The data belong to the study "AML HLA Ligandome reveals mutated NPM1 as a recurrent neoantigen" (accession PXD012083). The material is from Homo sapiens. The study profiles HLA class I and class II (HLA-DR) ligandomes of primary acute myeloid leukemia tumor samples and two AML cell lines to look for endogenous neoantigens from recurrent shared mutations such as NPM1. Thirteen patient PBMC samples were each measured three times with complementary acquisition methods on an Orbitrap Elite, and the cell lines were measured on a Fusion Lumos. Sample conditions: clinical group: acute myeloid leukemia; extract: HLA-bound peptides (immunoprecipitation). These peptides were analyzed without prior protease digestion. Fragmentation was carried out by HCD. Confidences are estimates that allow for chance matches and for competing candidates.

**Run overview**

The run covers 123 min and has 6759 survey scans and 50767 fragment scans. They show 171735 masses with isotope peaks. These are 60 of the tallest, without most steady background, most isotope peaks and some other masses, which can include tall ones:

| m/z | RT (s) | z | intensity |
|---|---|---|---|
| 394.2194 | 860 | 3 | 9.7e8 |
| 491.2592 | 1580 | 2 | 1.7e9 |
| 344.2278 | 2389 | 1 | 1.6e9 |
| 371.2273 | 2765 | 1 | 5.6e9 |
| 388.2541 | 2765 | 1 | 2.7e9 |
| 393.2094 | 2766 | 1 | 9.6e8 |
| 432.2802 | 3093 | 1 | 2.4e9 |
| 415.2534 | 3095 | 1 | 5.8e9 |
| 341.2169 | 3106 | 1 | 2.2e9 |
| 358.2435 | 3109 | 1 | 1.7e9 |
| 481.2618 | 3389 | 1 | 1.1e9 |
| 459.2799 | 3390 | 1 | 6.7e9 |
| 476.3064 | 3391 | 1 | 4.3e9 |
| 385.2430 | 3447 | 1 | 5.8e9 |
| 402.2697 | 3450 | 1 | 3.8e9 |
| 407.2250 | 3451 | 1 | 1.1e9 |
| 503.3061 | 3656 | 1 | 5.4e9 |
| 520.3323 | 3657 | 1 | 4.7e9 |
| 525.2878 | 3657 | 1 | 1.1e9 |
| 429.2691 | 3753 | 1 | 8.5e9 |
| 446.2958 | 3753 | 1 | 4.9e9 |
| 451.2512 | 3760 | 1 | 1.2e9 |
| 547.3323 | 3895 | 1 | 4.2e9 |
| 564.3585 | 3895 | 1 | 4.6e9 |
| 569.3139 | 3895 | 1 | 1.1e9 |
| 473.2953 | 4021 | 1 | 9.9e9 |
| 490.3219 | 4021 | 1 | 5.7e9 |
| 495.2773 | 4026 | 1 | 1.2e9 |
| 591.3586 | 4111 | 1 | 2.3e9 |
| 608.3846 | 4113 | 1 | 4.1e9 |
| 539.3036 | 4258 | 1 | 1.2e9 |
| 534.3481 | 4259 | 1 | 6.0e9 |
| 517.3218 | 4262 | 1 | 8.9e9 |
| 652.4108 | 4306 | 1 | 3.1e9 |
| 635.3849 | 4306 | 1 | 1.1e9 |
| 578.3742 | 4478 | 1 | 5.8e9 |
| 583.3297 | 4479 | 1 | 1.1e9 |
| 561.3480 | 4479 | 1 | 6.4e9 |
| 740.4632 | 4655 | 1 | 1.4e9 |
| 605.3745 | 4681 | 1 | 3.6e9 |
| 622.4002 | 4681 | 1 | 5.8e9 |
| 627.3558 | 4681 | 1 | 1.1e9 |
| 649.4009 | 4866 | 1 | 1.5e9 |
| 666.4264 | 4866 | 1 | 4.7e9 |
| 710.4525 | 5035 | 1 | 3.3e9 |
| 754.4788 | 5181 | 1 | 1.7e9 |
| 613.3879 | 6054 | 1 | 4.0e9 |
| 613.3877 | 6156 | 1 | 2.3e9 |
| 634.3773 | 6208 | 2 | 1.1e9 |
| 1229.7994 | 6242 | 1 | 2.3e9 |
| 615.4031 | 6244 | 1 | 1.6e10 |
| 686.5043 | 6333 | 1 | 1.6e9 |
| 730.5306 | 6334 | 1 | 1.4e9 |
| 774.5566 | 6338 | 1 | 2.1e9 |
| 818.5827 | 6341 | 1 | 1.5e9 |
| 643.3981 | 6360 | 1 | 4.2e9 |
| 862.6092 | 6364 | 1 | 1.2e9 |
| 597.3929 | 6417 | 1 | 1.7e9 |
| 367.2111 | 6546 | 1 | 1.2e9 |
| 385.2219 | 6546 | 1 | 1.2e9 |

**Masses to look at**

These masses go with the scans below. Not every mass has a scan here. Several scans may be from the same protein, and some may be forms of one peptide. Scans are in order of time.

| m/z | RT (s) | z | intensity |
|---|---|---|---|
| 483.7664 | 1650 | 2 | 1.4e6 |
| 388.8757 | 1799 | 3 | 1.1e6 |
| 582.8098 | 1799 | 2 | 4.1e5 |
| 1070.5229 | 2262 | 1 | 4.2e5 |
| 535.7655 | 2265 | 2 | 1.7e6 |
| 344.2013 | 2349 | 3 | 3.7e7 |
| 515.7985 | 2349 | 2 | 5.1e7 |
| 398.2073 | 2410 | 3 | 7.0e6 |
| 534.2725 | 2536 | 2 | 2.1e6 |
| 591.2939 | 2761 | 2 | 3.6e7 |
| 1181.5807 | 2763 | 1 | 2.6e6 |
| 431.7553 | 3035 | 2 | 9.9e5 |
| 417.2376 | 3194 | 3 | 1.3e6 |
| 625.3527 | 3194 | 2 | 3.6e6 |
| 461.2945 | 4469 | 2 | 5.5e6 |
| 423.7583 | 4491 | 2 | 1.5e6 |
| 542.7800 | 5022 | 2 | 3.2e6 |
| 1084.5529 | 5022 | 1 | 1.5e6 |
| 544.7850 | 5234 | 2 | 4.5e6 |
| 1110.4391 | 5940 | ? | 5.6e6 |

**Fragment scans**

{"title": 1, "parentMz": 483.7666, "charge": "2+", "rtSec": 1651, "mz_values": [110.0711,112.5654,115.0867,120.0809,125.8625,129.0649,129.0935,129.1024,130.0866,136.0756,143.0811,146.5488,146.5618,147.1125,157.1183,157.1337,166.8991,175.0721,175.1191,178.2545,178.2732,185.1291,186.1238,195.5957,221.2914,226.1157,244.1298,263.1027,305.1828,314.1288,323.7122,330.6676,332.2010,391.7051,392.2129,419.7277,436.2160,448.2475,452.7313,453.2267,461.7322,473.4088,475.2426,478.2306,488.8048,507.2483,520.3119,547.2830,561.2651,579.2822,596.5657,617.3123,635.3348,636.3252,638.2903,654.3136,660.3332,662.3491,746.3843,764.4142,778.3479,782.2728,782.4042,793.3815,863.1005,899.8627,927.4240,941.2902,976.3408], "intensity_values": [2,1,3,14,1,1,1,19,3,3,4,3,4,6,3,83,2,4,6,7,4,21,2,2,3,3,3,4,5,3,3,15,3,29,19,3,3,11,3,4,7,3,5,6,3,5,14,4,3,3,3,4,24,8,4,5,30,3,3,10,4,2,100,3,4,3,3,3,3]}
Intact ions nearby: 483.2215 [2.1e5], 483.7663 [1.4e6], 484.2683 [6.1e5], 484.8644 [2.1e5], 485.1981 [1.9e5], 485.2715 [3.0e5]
Candidate: AIFDKSTGK
How sure: very strong, 99%
Also possible: none
Source protein: Cytochrome b-245 chaperone 1 (CYBC1, Q9BQA9)
Assignments:
imm. F 120.0809
y1-H2O 129.1024
y1-NH3 130.0866
y1 147.1125
a2 157.1337
b2 185.1291
y2-H2O 186.1238
internal-DK 244.1298
internal-FD 263.1027
y3 305.1828
b3 332.2010
y7++ 391.7051
y4 392.2129
y8++ 448.2475
internal-FDKS 478.2306
y5 520.3119
y6 635.3348
b6 662.3491
y7 782.4042

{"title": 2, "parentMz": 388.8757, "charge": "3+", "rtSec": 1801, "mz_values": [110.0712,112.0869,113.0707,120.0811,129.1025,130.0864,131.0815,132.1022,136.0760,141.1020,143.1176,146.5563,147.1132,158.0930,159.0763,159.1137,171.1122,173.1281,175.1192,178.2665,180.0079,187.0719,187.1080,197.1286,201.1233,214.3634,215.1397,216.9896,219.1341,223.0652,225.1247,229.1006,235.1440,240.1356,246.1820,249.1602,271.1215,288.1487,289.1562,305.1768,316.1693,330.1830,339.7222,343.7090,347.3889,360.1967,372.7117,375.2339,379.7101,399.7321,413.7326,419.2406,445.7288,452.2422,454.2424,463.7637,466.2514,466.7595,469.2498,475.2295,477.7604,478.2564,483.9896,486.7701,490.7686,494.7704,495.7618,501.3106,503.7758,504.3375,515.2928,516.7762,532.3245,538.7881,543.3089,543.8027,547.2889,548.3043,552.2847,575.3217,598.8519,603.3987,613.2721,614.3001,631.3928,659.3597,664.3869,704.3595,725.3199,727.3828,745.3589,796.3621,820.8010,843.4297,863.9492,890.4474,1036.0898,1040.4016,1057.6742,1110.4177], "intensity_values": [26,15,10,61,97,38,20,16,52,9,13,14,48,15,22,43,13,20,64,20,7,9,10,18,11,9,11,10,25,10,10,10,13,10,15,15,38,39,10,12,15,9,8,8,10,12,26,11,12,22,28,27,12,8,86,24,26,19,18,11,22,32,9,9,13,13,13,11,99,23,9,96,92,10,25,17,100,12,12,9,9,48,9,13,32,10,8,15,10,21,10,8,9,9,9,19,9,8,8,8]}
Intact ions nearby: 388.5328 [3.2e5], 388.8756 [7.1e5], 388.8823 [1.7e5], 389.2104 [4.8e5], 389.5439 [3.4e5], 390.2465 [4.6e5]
Candidate: ASVYIREGNR
How sure: very strong, 99%
Also possible: none
Source protein: MAU2 chromatid cohesion factor homolog (MAU2, Q9Y6X3)
Assignments:
imm. R-NH3 112.0869
a2 131.0815
imm. Y 136.0760
y1-NH3 158.0930
b2 159.0763
y1 175.1192
b3-H2O 240.1356
y2 289.1562
y5++ 316.1693
y6++ 372.7117
y7-NH3++ 445.7288
y7++ 454.2424
y4 475.2295
y8-H2O++ 494.7704
b9++ 495.7618
y8++ 503.7758
internal-VYIR 532.3245
y9-NH3++ 538.7881
y9++ 547.2889
y5-NH3 614.3001
y6-NH3 727.3828
y7-NH3 890.4474

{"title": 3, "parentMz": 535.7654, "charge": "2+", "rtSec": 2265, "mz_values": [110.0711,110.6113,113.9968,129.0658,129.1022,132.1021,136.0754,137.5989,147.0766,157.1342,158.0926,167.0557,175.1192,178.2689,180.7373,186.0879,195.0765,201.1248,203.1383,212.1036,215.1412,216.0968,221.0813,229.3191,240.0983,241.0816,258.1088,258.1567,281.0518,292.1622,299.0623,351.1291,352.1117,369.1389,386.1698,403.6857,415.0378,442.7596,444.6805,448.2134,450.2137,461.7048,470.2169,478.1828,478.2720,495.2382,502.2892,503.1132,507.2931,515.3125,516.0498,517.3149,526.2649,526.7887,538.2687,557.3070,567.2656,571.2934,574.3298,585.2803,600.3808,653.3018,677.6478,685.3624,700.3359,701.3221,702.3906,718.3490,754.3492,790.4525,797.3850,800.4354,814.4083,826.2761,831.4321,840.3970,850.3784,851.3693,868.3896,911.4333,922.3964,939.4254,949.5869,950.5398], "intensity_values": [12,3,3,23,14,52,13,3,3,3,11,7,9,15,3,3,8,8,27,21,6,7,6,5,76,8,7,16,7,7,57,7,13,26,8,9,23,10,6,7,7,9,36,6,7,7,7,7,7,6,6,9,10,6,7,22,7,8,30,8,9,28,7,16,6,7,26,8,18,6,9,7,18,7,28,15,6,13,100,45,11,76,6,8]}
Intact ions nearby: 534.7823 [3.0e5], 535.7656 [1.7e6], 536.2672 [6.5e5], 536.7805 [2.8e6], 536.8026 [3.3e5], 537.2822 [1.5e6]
Candidate: [Gln->pyro-Glu]-QQEQRTNAL
How sure: very strong, 99%
Also possible: none
Source protein: Protein Daple (CCDC88C, Q9P219)
Assignments:
y1 132.1021
internal-NA-CO 158.0926
internal-NA 186.0879
y2 203.1383
a2 212.1036
internal-TN 216.0968
b2 240.0983
internal-QE 258.1088
internal-RT 258.1567
b3-H2O 351.1291
b3-NH3 352.1117
b3 369.1389
internal-QEQ 386.1698
b8-NH3++ 461.7048
b8++ 470.2169
y5-NH3 557.3070
y5 574.3298
b5 653.3018
y6-NH3 685.3624
y6 702.3906
b6 754.3492
y7-NH3 814.4083
y7 831.4321
a7 840.3970
b7-H2O 850.3784
b7-NH3 851.3693
b7 868.3896
a8 911.4333
b8-NH3 922.3964
b8 939.4254

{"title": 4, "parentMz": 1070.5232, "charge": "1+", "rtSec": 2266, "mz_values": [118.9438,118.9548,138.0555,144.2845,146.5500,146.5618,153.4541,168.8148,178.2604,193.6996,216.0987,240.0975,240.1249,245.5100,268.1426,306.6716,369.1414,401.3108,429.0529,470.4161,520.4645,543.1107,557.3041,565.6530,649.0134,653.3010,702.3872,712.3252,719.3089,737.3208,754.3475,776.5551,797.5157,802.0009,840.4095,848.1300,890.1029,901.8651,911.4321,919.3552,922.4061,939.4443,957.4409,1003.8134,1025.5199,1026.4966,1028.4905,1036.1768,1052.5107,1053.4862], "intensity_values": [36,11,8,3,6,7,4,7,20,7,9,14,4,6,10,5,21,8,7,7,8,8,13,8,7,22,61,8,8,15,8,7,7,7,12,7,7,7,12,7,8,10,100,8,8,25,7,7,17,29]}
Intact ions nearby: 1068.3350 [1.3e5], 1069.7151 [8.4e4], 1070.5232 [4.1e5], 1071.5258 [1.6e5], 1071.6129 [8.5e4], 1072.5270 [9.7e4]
The same neutral mass as scan 3, at another charge and at about the same time. The peaks in common include scan 3's b2, b3, b5, b6 and y6.
Candidate: [Gln->pyro-Glu]-QQEQRTNAL
How sure: very strong, 99%
Also possible: none
Source protein: Protein Daple (CCDC88C, Q9P219)
Assignments:
b2 240.0975
b3 369.1414
y5-NH3 557.3041
b5 653.3010
y6 702.3872
b6-NH3 737.3208
b6 754.3475
b8-NH3 922.4061
parent-H2O 1052.5107
parent-NH3 1053.4862

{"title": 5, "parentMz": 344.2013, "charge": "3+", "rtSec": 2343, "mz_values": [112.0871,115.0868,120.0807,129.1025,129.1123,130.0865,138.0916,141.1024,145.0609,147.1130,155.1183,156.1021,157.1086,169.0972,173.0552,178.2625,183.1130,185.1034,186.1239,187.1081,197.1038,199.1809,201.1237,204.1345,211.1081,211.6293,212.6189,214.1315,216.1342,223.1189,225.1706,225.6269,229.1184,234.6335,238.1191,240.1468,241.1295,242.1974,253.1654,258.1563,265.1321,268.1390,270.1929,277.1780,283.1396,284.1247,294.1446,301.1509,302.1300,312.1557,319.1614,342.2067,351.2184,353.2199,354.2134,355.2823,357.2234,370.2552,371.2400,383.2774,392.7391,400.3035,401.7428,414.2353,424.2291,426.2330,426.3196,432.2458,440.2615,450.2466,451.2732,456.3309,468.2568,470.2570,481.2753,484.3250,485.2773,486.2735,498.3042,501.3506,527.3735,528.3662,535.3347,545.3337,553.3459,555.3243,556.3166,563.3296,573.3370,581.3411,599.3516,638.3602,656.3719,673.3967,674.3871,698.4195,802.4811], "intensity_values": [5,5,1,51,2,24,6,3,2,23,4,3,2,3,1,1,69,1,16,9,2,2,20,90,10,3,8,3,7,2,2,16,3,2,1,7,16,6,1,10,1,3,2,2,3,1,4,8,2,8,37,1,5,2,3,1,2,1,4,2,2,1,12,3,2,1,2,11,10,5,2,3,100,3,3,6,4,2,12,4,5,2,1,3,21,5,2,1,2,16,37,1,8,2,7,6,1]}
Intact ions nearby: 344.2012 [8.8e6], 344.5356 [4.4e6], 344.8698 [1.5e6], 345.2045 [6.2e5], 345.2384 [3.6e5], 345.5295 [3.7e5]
Candidate: EVTRILDGK
How sure: very strong, 99%
Also possible: none
Source protein: SH3 domain-binding glutamic acid-rich-like protein 3 (SH3BGRL3, Q9H299)
Assignments:
imm. R-NH3 112.0871
y1-H2O 129.1025
imm. R 129.1123
y1-NH3 130.0865
internal-DG-CO 145.0609
y1 147.1130
internal-DG 173.0552
y2-H2O 186.1239
y2-NH3 187.1081
a2 201.1237
y2 204.1345
b2-H2O 211.1081
b2 229.1184
b4-H2O++ 234.6335
internal-TR-H2O 240.1468
internal-RI-CO 242.1974
internal-TR 258.1563
internal-RI 270.1929
y3-H2O 301.1509
b3-H2O 312.1557
y3 319.1614
y6++ 351.2184
internal-VTR 357.2234
internal-TRI 371.2400
internal-RIL 383.2774
y7-H2O++ 392.7391
y7++ 401.7428
b7++ 414.2353
y4 432.2458
y8++ 451.2732
b4-H2O 468.2568
internal-TRIL 484.3250
internal-RILD 498.3042
y5 545.3337
b5-H2O 581.3411
b5 599.3516
y7 802.4811

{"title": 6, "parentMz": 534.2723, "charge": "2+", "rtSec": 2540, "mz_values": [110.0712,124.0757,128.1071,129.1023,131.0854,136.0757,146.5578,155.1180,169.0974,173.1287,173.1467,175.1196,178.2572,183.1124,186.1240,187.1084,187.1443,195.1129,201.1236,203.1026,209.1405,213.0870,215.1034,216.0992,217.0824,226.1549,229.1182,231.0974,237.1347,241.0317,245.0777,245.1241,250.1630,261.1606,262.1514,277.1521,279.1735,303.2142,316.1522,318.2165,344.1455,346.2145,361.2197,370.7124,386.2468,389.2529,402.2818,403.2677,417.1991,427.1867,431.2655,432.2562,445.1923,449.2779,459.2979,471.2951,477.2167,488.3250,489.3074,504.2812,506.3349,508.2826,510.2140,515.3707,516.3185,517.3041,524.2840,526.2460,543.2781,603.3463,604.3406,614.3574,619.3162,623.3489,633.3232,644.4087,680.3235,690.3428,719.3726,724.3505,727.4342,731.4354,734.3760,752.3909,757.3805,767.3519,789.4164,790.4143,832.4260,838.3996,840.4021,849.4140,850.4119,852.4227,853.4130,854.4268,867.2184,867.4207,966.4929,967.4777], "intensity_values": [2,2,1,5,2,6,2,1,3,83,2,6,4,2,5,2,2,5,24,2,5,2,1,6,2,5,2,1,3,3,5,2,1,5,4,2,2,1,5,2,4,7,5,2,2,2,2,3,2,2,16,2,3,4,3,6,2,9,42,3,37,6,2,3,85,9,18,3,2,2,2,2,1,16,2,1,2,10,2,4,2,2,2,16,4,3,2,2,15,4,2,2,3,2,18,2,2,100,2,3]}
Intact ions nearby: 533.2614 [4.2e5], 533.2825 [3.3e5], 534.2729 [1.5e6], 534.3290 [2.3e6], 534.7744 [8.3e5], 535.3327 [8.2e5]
Candidate: TVDEVYVSR
How sure: very strong, 99%
Also possible: none
Source protein: Signal transducer and activator of transcription 2 (STAT2, P52630)
Assignments:
imm. Y 136.0757
internal-VS-H2O 169.0974
a2 173.1287
y1 175.1196
b2-H2O 183.1124
internal-VS 187.1084
b2 201.1236
internal-VD 215.1034
internal-DE-CO 217.0824
internal-EV 229.1182
internal-DE 245.0777
y2-NH3 245.1241
y2 262.1514
b3 316.1522
internal-VDE 344.1455
y3 361.2197
a4 417.1991
b4-H2O 427.1867
b4 445.1923
y4 524.2840
b5-H2O 526.2460
y5 623.3489
y6-H2O 734.3760
y6 752.3909
y7-H2O 849.4140
y7 867.4207
y8 966.4929

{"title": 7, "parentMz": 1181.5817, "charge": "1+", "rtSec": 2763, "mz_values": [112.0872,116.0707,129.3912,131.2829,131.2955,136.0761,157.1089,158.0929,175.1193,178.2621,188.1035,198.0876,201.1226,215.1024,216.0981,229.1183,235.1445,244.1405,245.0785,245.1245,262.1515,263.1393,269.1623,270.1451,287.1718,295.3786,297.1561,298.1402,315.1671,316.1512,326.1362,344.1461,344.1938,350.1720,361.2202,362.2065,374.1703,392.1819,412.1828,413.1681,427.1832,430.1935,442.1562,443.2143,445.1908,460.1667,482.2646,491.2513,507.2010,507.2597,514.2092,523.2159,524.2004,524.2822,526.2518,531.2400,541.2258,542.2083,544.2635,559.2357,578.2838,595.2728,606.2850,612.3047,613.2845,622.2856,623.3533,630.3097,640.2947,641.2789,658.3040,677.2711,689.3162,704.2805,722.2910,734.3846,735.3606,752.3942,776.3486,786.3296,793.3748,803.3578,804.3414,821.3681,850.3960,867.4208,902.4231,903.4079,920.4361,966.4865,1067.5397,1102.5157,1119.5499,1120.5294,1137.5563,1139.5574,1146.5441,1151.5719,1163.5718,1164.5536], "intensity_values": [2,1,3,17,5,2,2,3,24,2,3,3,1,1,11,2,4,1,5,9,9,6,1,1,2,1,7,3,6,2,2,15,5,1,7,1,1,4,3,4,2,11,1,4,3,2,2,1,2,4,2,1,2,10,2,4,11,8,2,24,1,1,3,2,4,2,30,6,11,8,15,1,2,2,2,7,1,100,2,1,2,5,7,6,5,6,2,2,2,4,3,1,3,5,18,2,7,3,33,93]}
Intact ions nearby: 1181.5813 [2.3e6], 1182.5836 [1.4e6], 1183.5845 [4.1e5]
Compared with scan 6, the neutral mass is about 114.04 Da heavier. Shared peaks include that scan's y1, y2, y3, y4, y5, y6, y7 and y8. Moved by the same mass: that scan's b2 to 315.1671 (b3 here), b3 to 430.1935 (b4 here), b4 to 559.2357 (b5 here).
Candidate: NTVDEVYVSR
How sure: very strong, 99%
Also possible: none
Source protein: Signal transducer and activator of transcription 2 (STAT2, P52630)
Assignments:
imm. R-NH3 112.0872
imm. Y 136.0761
y1-H2O 157.1089
y1 175.1193
a2 188.1035
internal-TV 201.1226
internal-VD 215.1024
b2 216.0981
internal-EV 229.1183
internal-VY-CO 235.1445
y2-H2O 244.1405
internal-DE 245.0785
y2 262.1515
internal-VY 263.1393
a3 287.1718
internal-TVD-H2O 298.1402
b3 315.1671
internal-TVD 316.1512
internal-VDE-H2O 326.1362
internal-VDE 344.1461
internal-YVS 350.1720
y3 361.2202
internal-VYV 362.2065
internal-EVY-H2O 374.1703
internal-EVY 392.1819
b4 430.1935
internal-VDEV 443.2143
internal-TVDE 445.1908
internal-EVYV 491.2513
y4 524.2822
a5 531.2400
b5-H2O 541.2258
b5-NH3 542.2083
b5 559.2357
y5 623.3533
a6 630.3097
b6-H2O 640.2947
b6-NH3 641.2789
b6 658.3040
y6-H2O 734.3846
y6-NH3 735.3606
y6 752.3942
a7 793.3748
b7-H2O 803.3578
b7-NH3 804.3414
b7 821.3681
y7-NH3 850.3960
y7 867.4208
b8-H2O 902.4231
b8-NH3 903.4079
b8 920.4361
y8 966.4865
y9 1067.5397
parent-H2O 1163.5718
parent-NH3 1164.5536

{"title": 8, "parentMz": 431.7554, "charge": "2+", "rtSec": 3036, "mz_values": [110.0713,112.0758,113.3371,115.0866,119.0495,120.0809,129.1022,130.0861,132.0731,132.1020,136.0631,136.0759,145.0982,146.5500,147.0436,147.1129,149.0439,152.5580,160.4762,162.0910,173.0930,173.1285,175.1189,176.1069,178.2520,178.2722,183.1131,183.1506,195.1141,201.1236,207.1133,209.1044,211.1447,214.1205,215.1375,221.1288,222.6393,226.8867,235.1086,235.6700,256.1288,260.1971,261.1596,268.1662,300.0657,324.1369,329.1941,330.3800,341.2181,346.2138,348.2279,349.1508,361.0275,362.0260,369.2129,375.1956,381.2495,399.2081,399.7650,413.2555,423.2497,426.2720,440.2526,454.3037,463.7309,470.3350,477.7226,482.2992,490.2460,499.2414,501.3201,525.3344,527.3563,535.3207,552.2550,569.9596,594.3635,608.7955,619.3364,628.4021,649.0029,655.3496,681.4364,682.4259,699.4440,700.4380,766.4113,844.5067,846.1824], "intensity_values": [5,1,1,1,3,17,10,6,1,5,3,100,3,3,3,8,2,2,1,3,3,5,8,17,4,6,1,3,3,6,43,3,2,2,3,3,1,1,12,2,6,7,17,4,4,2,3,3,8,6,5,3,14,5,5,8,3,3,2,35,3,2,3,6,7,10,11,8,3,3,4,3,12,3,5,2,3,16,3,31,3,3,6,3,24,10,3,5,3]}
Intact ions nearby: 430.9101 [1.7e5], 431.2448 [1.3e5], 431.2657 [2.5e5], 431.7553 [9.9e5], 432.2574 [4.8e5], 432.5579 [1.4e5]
Candidate: YATGPLLK
How sure: strong, 95%
Also possible: none
Source protein: Thioredoxin reductase-like selenoprotein T (SELENOT, P62341)
Assignments:
y1-H2O 129.1022
y1-NH3 130.0861
imm. Y 136.0759
internal-AT-CO 145.0982
y1 147.1129
internal-AT 173.0930
internal-PL-CO 183.1506
a2 207.1133
internal-PL 211.1447
b2 235.1086
y4++ 235.6700
internal-TGP 256.1288
y2 260.1971
internal-GPL 268.1662
y7-H2O++ 341.2181
internal-TGPL 369.2129
internal-GPLL 381.2495
y4 470.3350
y5 527.3563
y6 628.4021
y7-H2O 681.4364
y7 699.4440

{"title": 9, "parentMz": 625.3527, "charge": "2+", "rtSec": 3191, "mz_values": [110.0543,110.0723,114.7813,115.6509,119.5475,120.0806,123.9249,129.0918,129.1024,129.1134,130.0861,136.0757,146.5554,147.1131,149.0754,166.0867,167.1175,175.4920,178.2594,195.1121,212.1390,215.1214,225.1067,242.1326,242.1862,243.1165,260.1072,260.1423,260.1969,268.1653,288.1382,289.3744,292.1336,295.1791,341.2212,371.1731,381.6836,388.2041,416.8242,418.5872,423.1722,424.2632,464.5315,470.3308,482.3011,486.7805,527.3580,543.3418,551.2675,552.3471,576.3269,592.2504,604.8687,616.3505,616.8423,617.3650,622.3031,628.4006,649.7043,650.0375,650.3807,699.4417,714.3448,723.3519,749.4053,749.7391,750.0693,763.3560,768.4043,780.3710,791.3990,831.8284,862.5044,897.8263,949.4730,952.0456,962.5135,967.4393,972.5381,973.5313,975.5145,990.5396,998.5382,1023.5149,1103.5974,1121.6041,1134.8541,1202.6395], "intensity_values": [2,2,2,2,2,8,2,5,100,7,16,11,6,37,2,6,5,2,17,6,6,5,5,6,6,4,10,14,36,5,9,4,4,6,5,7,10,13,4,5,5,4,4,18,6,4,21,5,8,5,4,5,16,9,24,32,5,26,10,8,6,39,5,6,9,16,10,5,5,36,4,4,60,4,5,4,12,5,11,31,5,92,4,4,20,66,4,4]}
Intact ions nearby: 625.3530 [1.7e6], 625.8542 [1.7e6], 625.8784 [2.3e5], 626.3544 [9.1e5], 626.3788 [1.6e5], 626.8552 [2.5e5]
Relative to scan 8, the neutral mass is about 387.19 Da heavier. Shared peaks include scan 8's y1, y2, y4, y5, y6 and y7. Moved by the same mass: scan 8's b2 to 622.3031 (b5 here).
Candidate: KMQYATGPLLK
How sure: very strong, 99%
Also possible: none
Source protein: Thioredoxin reductase-like selenoprotein T (SELENOT, P62341)
Assignments:
y1-H2O 129.1024
y1-NH3 130.0861
imm. Y 136.0757
y1 147.1131
b2-H2O 242.1326
y2-H2O 242.1862
b2-NH3 243.1165
internal-MQ 260.1072
b2 260.1423
y2 260.1969
internal-GPL 268.1653
y7-H2O++ 341.2212
b3-NH3 371.1731
b7-H2O++ 381.6836
b3 388.2041
internal-MQY 423.1722
y4 470.3308
y9-H2O++ 486.7805
y5 527.3580
b4 551.2675
parent-H2O++ 616.3505
parent-NH3++ 616.8423
b5 622.3031
y6 628.4006
y7 699.4417
b6 723.3519
b7-NH3 763.3560
b7 780.3710
y8 862.5044
y9-NH3 973.5313
b10 1103.5974
y10 1121.6041

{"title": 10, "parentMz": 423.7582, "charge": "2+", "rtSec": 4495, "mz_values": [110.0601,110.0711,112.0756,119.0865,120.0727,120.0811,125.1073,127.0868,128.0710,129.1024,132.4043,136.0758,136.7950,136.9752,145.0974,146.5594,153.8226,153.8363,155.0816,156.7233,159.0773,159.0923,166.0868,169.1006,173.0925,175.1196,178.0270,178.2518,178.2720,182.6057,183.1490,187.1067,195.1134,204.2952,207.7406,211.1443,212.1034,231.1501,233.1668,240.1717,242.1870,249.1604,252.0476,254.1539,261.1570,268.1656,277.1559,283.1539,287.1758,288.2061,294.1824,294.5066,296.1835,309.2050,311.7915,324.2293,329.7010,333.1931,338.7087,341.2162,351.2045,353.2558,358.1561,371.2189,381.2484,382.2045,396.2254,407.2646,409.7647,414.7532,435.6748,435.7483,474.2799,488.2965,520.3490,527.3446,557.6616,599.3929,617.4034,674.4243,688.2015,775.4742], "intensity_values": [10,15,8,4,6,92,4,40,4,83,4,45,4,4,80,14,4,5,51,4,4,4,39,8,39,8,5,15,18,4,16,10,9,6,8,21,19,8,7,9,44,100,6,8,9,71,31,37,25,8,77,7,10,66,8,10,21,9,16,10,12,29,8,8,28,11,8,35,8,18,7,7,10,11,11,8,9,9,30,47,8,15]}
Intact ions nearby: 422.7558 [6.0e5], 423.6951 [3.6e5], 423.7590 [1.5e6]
Candidate: ATGPLLKF
How sure: very strong, 99%
Also possible: none
Source protein: Thioredoxin reductase-like selenoprotein T (SELENOT, P62341)
Assignments:
imm. F 120.0811
a2 145.0974
b2-H2O 155.0816
internal-TG 159.0773
y1 166.0868
b2 173.0925
internal-PL-CO 183.1490
internal-PL 211.1443
b3-H2O 212.1034
internal-LK 242.1870
internal-GPL 268.1656
y2-NH3 277.1559
y2 294.1824
y5++ 309.2050
internal-PLL 324.2293
b7++ 341.2162
internal-GPLL 381.2484
y3 407.2646
parent-H2O++ 414.7532
y4 520.3490
y5 617.4034
y6 674.4243
y7 775.4742

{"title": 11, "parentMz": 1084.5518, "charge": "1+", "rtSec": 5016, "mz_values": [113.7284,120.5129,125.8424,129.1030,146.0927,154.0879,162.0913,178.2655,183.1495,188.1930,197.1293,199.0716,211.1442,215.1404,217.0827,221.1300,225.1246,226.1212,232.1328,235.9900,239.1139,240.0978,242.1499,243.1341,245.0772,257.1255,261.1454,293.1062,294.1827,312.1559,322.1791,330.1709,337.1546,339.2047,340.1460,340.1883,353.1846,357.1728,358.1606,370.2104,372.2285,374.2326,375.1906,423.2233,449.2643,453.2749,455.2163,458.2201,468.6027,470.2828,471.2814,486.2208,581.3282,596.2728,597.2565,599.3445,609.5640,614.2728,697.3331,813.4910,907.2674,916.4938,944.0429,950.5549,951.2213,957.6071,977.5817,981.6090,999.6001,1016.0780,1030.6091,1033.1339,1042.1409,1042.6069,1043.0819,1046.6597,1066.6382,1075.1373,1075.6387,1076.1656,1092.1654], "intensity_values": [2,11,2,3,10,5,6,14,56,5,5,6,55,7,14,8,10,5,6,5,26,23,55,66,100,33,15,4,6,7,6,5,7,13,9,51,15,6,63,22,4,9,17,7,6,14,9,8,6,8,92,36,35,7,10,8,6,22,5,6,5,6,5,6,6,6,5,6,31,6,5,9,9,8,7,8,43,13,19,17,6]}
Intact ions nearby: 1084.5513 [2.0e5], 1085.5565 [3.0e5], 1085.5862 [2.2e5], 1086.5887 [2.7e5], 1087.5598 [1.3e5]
Candidate: DELQQPLEL
How sure: very strong, 99%
Also possible: none
Source protein: Signal transducer and activator of transcription 2 (STAT2, P52630)
Assignments:
a2 217.0827
y2-H2O 243.1341
b2 245.0772
y2 261.1454
internal-PLE-H2O 322.1791
a3 330.1709
internal-QPL 339.2047
internal-PLE 340.1883
b3 358.1606
internal-LQQ 370.2104
y3 374.2326
y4-H2O 453.2749
y4 471.2814
b4 486.2208
y5-H2O 581.3282
b5-H2O 596.2728
b5-NH3 597.2565
y5 599.3445
b5 614.2728

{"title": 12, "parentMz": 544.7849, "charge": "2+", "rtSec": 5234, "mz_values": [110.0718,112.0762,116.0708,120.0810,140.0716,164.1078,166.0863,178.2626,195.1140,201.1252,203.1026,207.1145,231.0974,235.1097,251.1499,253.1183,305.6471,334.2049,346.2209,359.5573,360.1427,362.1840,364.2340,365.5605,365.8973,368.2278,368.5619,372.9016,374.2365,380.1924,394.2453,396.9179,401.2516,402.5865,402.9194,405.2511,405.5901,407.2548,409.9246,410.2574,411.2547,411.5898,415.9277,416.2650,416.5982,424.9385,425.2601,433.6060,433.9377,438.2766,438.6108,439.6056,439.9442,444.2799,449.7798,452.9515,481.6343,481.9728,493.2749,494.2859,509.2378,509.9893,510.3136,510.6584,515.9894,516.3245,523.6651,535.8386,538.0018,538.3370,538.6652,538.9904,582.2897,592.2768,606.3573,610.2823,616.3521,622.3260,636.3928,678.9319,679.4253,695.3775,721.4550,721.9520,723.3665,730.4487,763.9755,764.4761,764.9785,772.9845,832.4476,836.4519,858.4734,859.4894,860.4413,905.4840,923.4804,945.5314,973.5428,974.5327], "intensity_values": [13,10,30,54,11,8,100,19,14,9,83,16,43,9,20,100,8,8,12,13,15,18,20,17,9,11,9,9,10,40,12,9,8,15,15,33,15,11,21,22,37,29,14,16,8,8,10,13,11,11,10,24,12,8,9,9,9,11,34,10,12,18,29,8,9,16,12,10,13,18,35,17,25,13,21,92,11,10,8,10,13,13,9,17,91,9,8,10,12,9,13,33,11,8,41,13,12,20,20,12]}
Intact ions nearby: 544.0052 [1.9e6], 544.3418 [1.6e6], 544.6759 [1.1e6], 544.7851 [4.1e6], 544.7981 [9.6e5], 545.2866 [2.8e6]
Candidate: TEELHIISF
How sure: very strong, 99%
Also possible: none
Source protein: Signal transducer and activator of transcription 2 (STAT2, P52630)
Assignments:
imm. H 110.0718
imm. F 120.0810
y1 166.0863
a2 203.1026
b2 231.0974
y2-H2O 235.1097
y2 253.1183
b5++ 305.6471
b3 360.1427
b6++ 362.1840
internal-LHI 364.2340
internal-ELH 380.1924
internal-ELHI 493.2749
internal-EELH 509.2378
a5 582.2897
b5-H2O 592.2768
b5 610.2823
y5 616.3521
a6 695.3775
b6 723.3665
b7 836.4519
y7 858.4734
b8 923.4804

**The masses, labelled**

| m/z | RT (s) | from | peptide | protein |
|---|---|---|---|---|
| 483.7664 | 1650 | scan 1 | AIFDKSTGK | CYBC1 |
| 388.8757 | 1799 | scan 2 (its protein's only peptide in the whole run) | ASVYIREGNR | MAU2 (rests on one peptide) |
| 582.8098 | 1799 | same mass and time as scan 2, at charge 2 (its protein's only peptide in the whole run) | ASVYIREGNR | MAU2 (rests on one peptide) |
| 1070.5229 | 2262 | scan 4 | [Gln->pyro-Glu]-QQEQRTNAL | CCDC88C |
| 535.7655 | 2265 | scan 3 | [Gln->pyro-Glu]-QQEQRTNAL | CCDC88C |
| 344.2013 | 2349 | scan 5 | EVTRILDGK | SH3BGRL3 |
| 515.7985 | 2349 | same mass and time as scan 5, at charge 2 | EVTRILDGK | SH3BGRL3 |
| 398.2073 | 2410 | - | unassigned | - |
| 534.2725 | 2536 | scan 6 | TVDEVYVSR | STAT2 |
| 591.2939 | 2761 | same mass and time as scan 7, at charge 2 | NTVDEVYVSR | STAT2 |
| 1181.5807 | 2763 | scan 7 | NTVDEVYVSR | STAT2 |
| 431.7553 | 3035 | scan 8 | YATGPLLK | SELENOT |
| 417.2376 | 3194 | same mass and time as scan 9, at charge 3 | KMQYATGPLLK | SELENOT |
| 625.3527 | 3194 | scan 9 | KMQYATGPLLK | SELENOT |
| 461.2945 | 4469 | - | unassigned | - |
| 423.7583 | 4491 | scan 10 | ATGPLLKF | SELENOT |
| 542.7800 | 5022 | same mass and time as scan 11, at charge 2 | DELQQPLEL | STAT2 |
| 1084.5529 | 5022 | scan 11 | DELQQPLEL | STAT2 |
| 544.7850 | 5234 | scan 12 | TEELHIISF | STAT2 |
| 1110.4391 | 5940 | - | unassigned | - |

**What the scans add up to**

- Scans 6, 7, 11 and 12: 4 peptides of Signal transducer and activator of transcription 2 (STAT2, P52630). These scans cover residues 425-433, 704-712 and 827-836 of its 851 residues.
- Scans 8, 9 and 10: 3 peptides of Thioredoxin reductase-like selenoprotein T (SELENOT, P62341). These scans cover residues 32-43 of its 195 residues.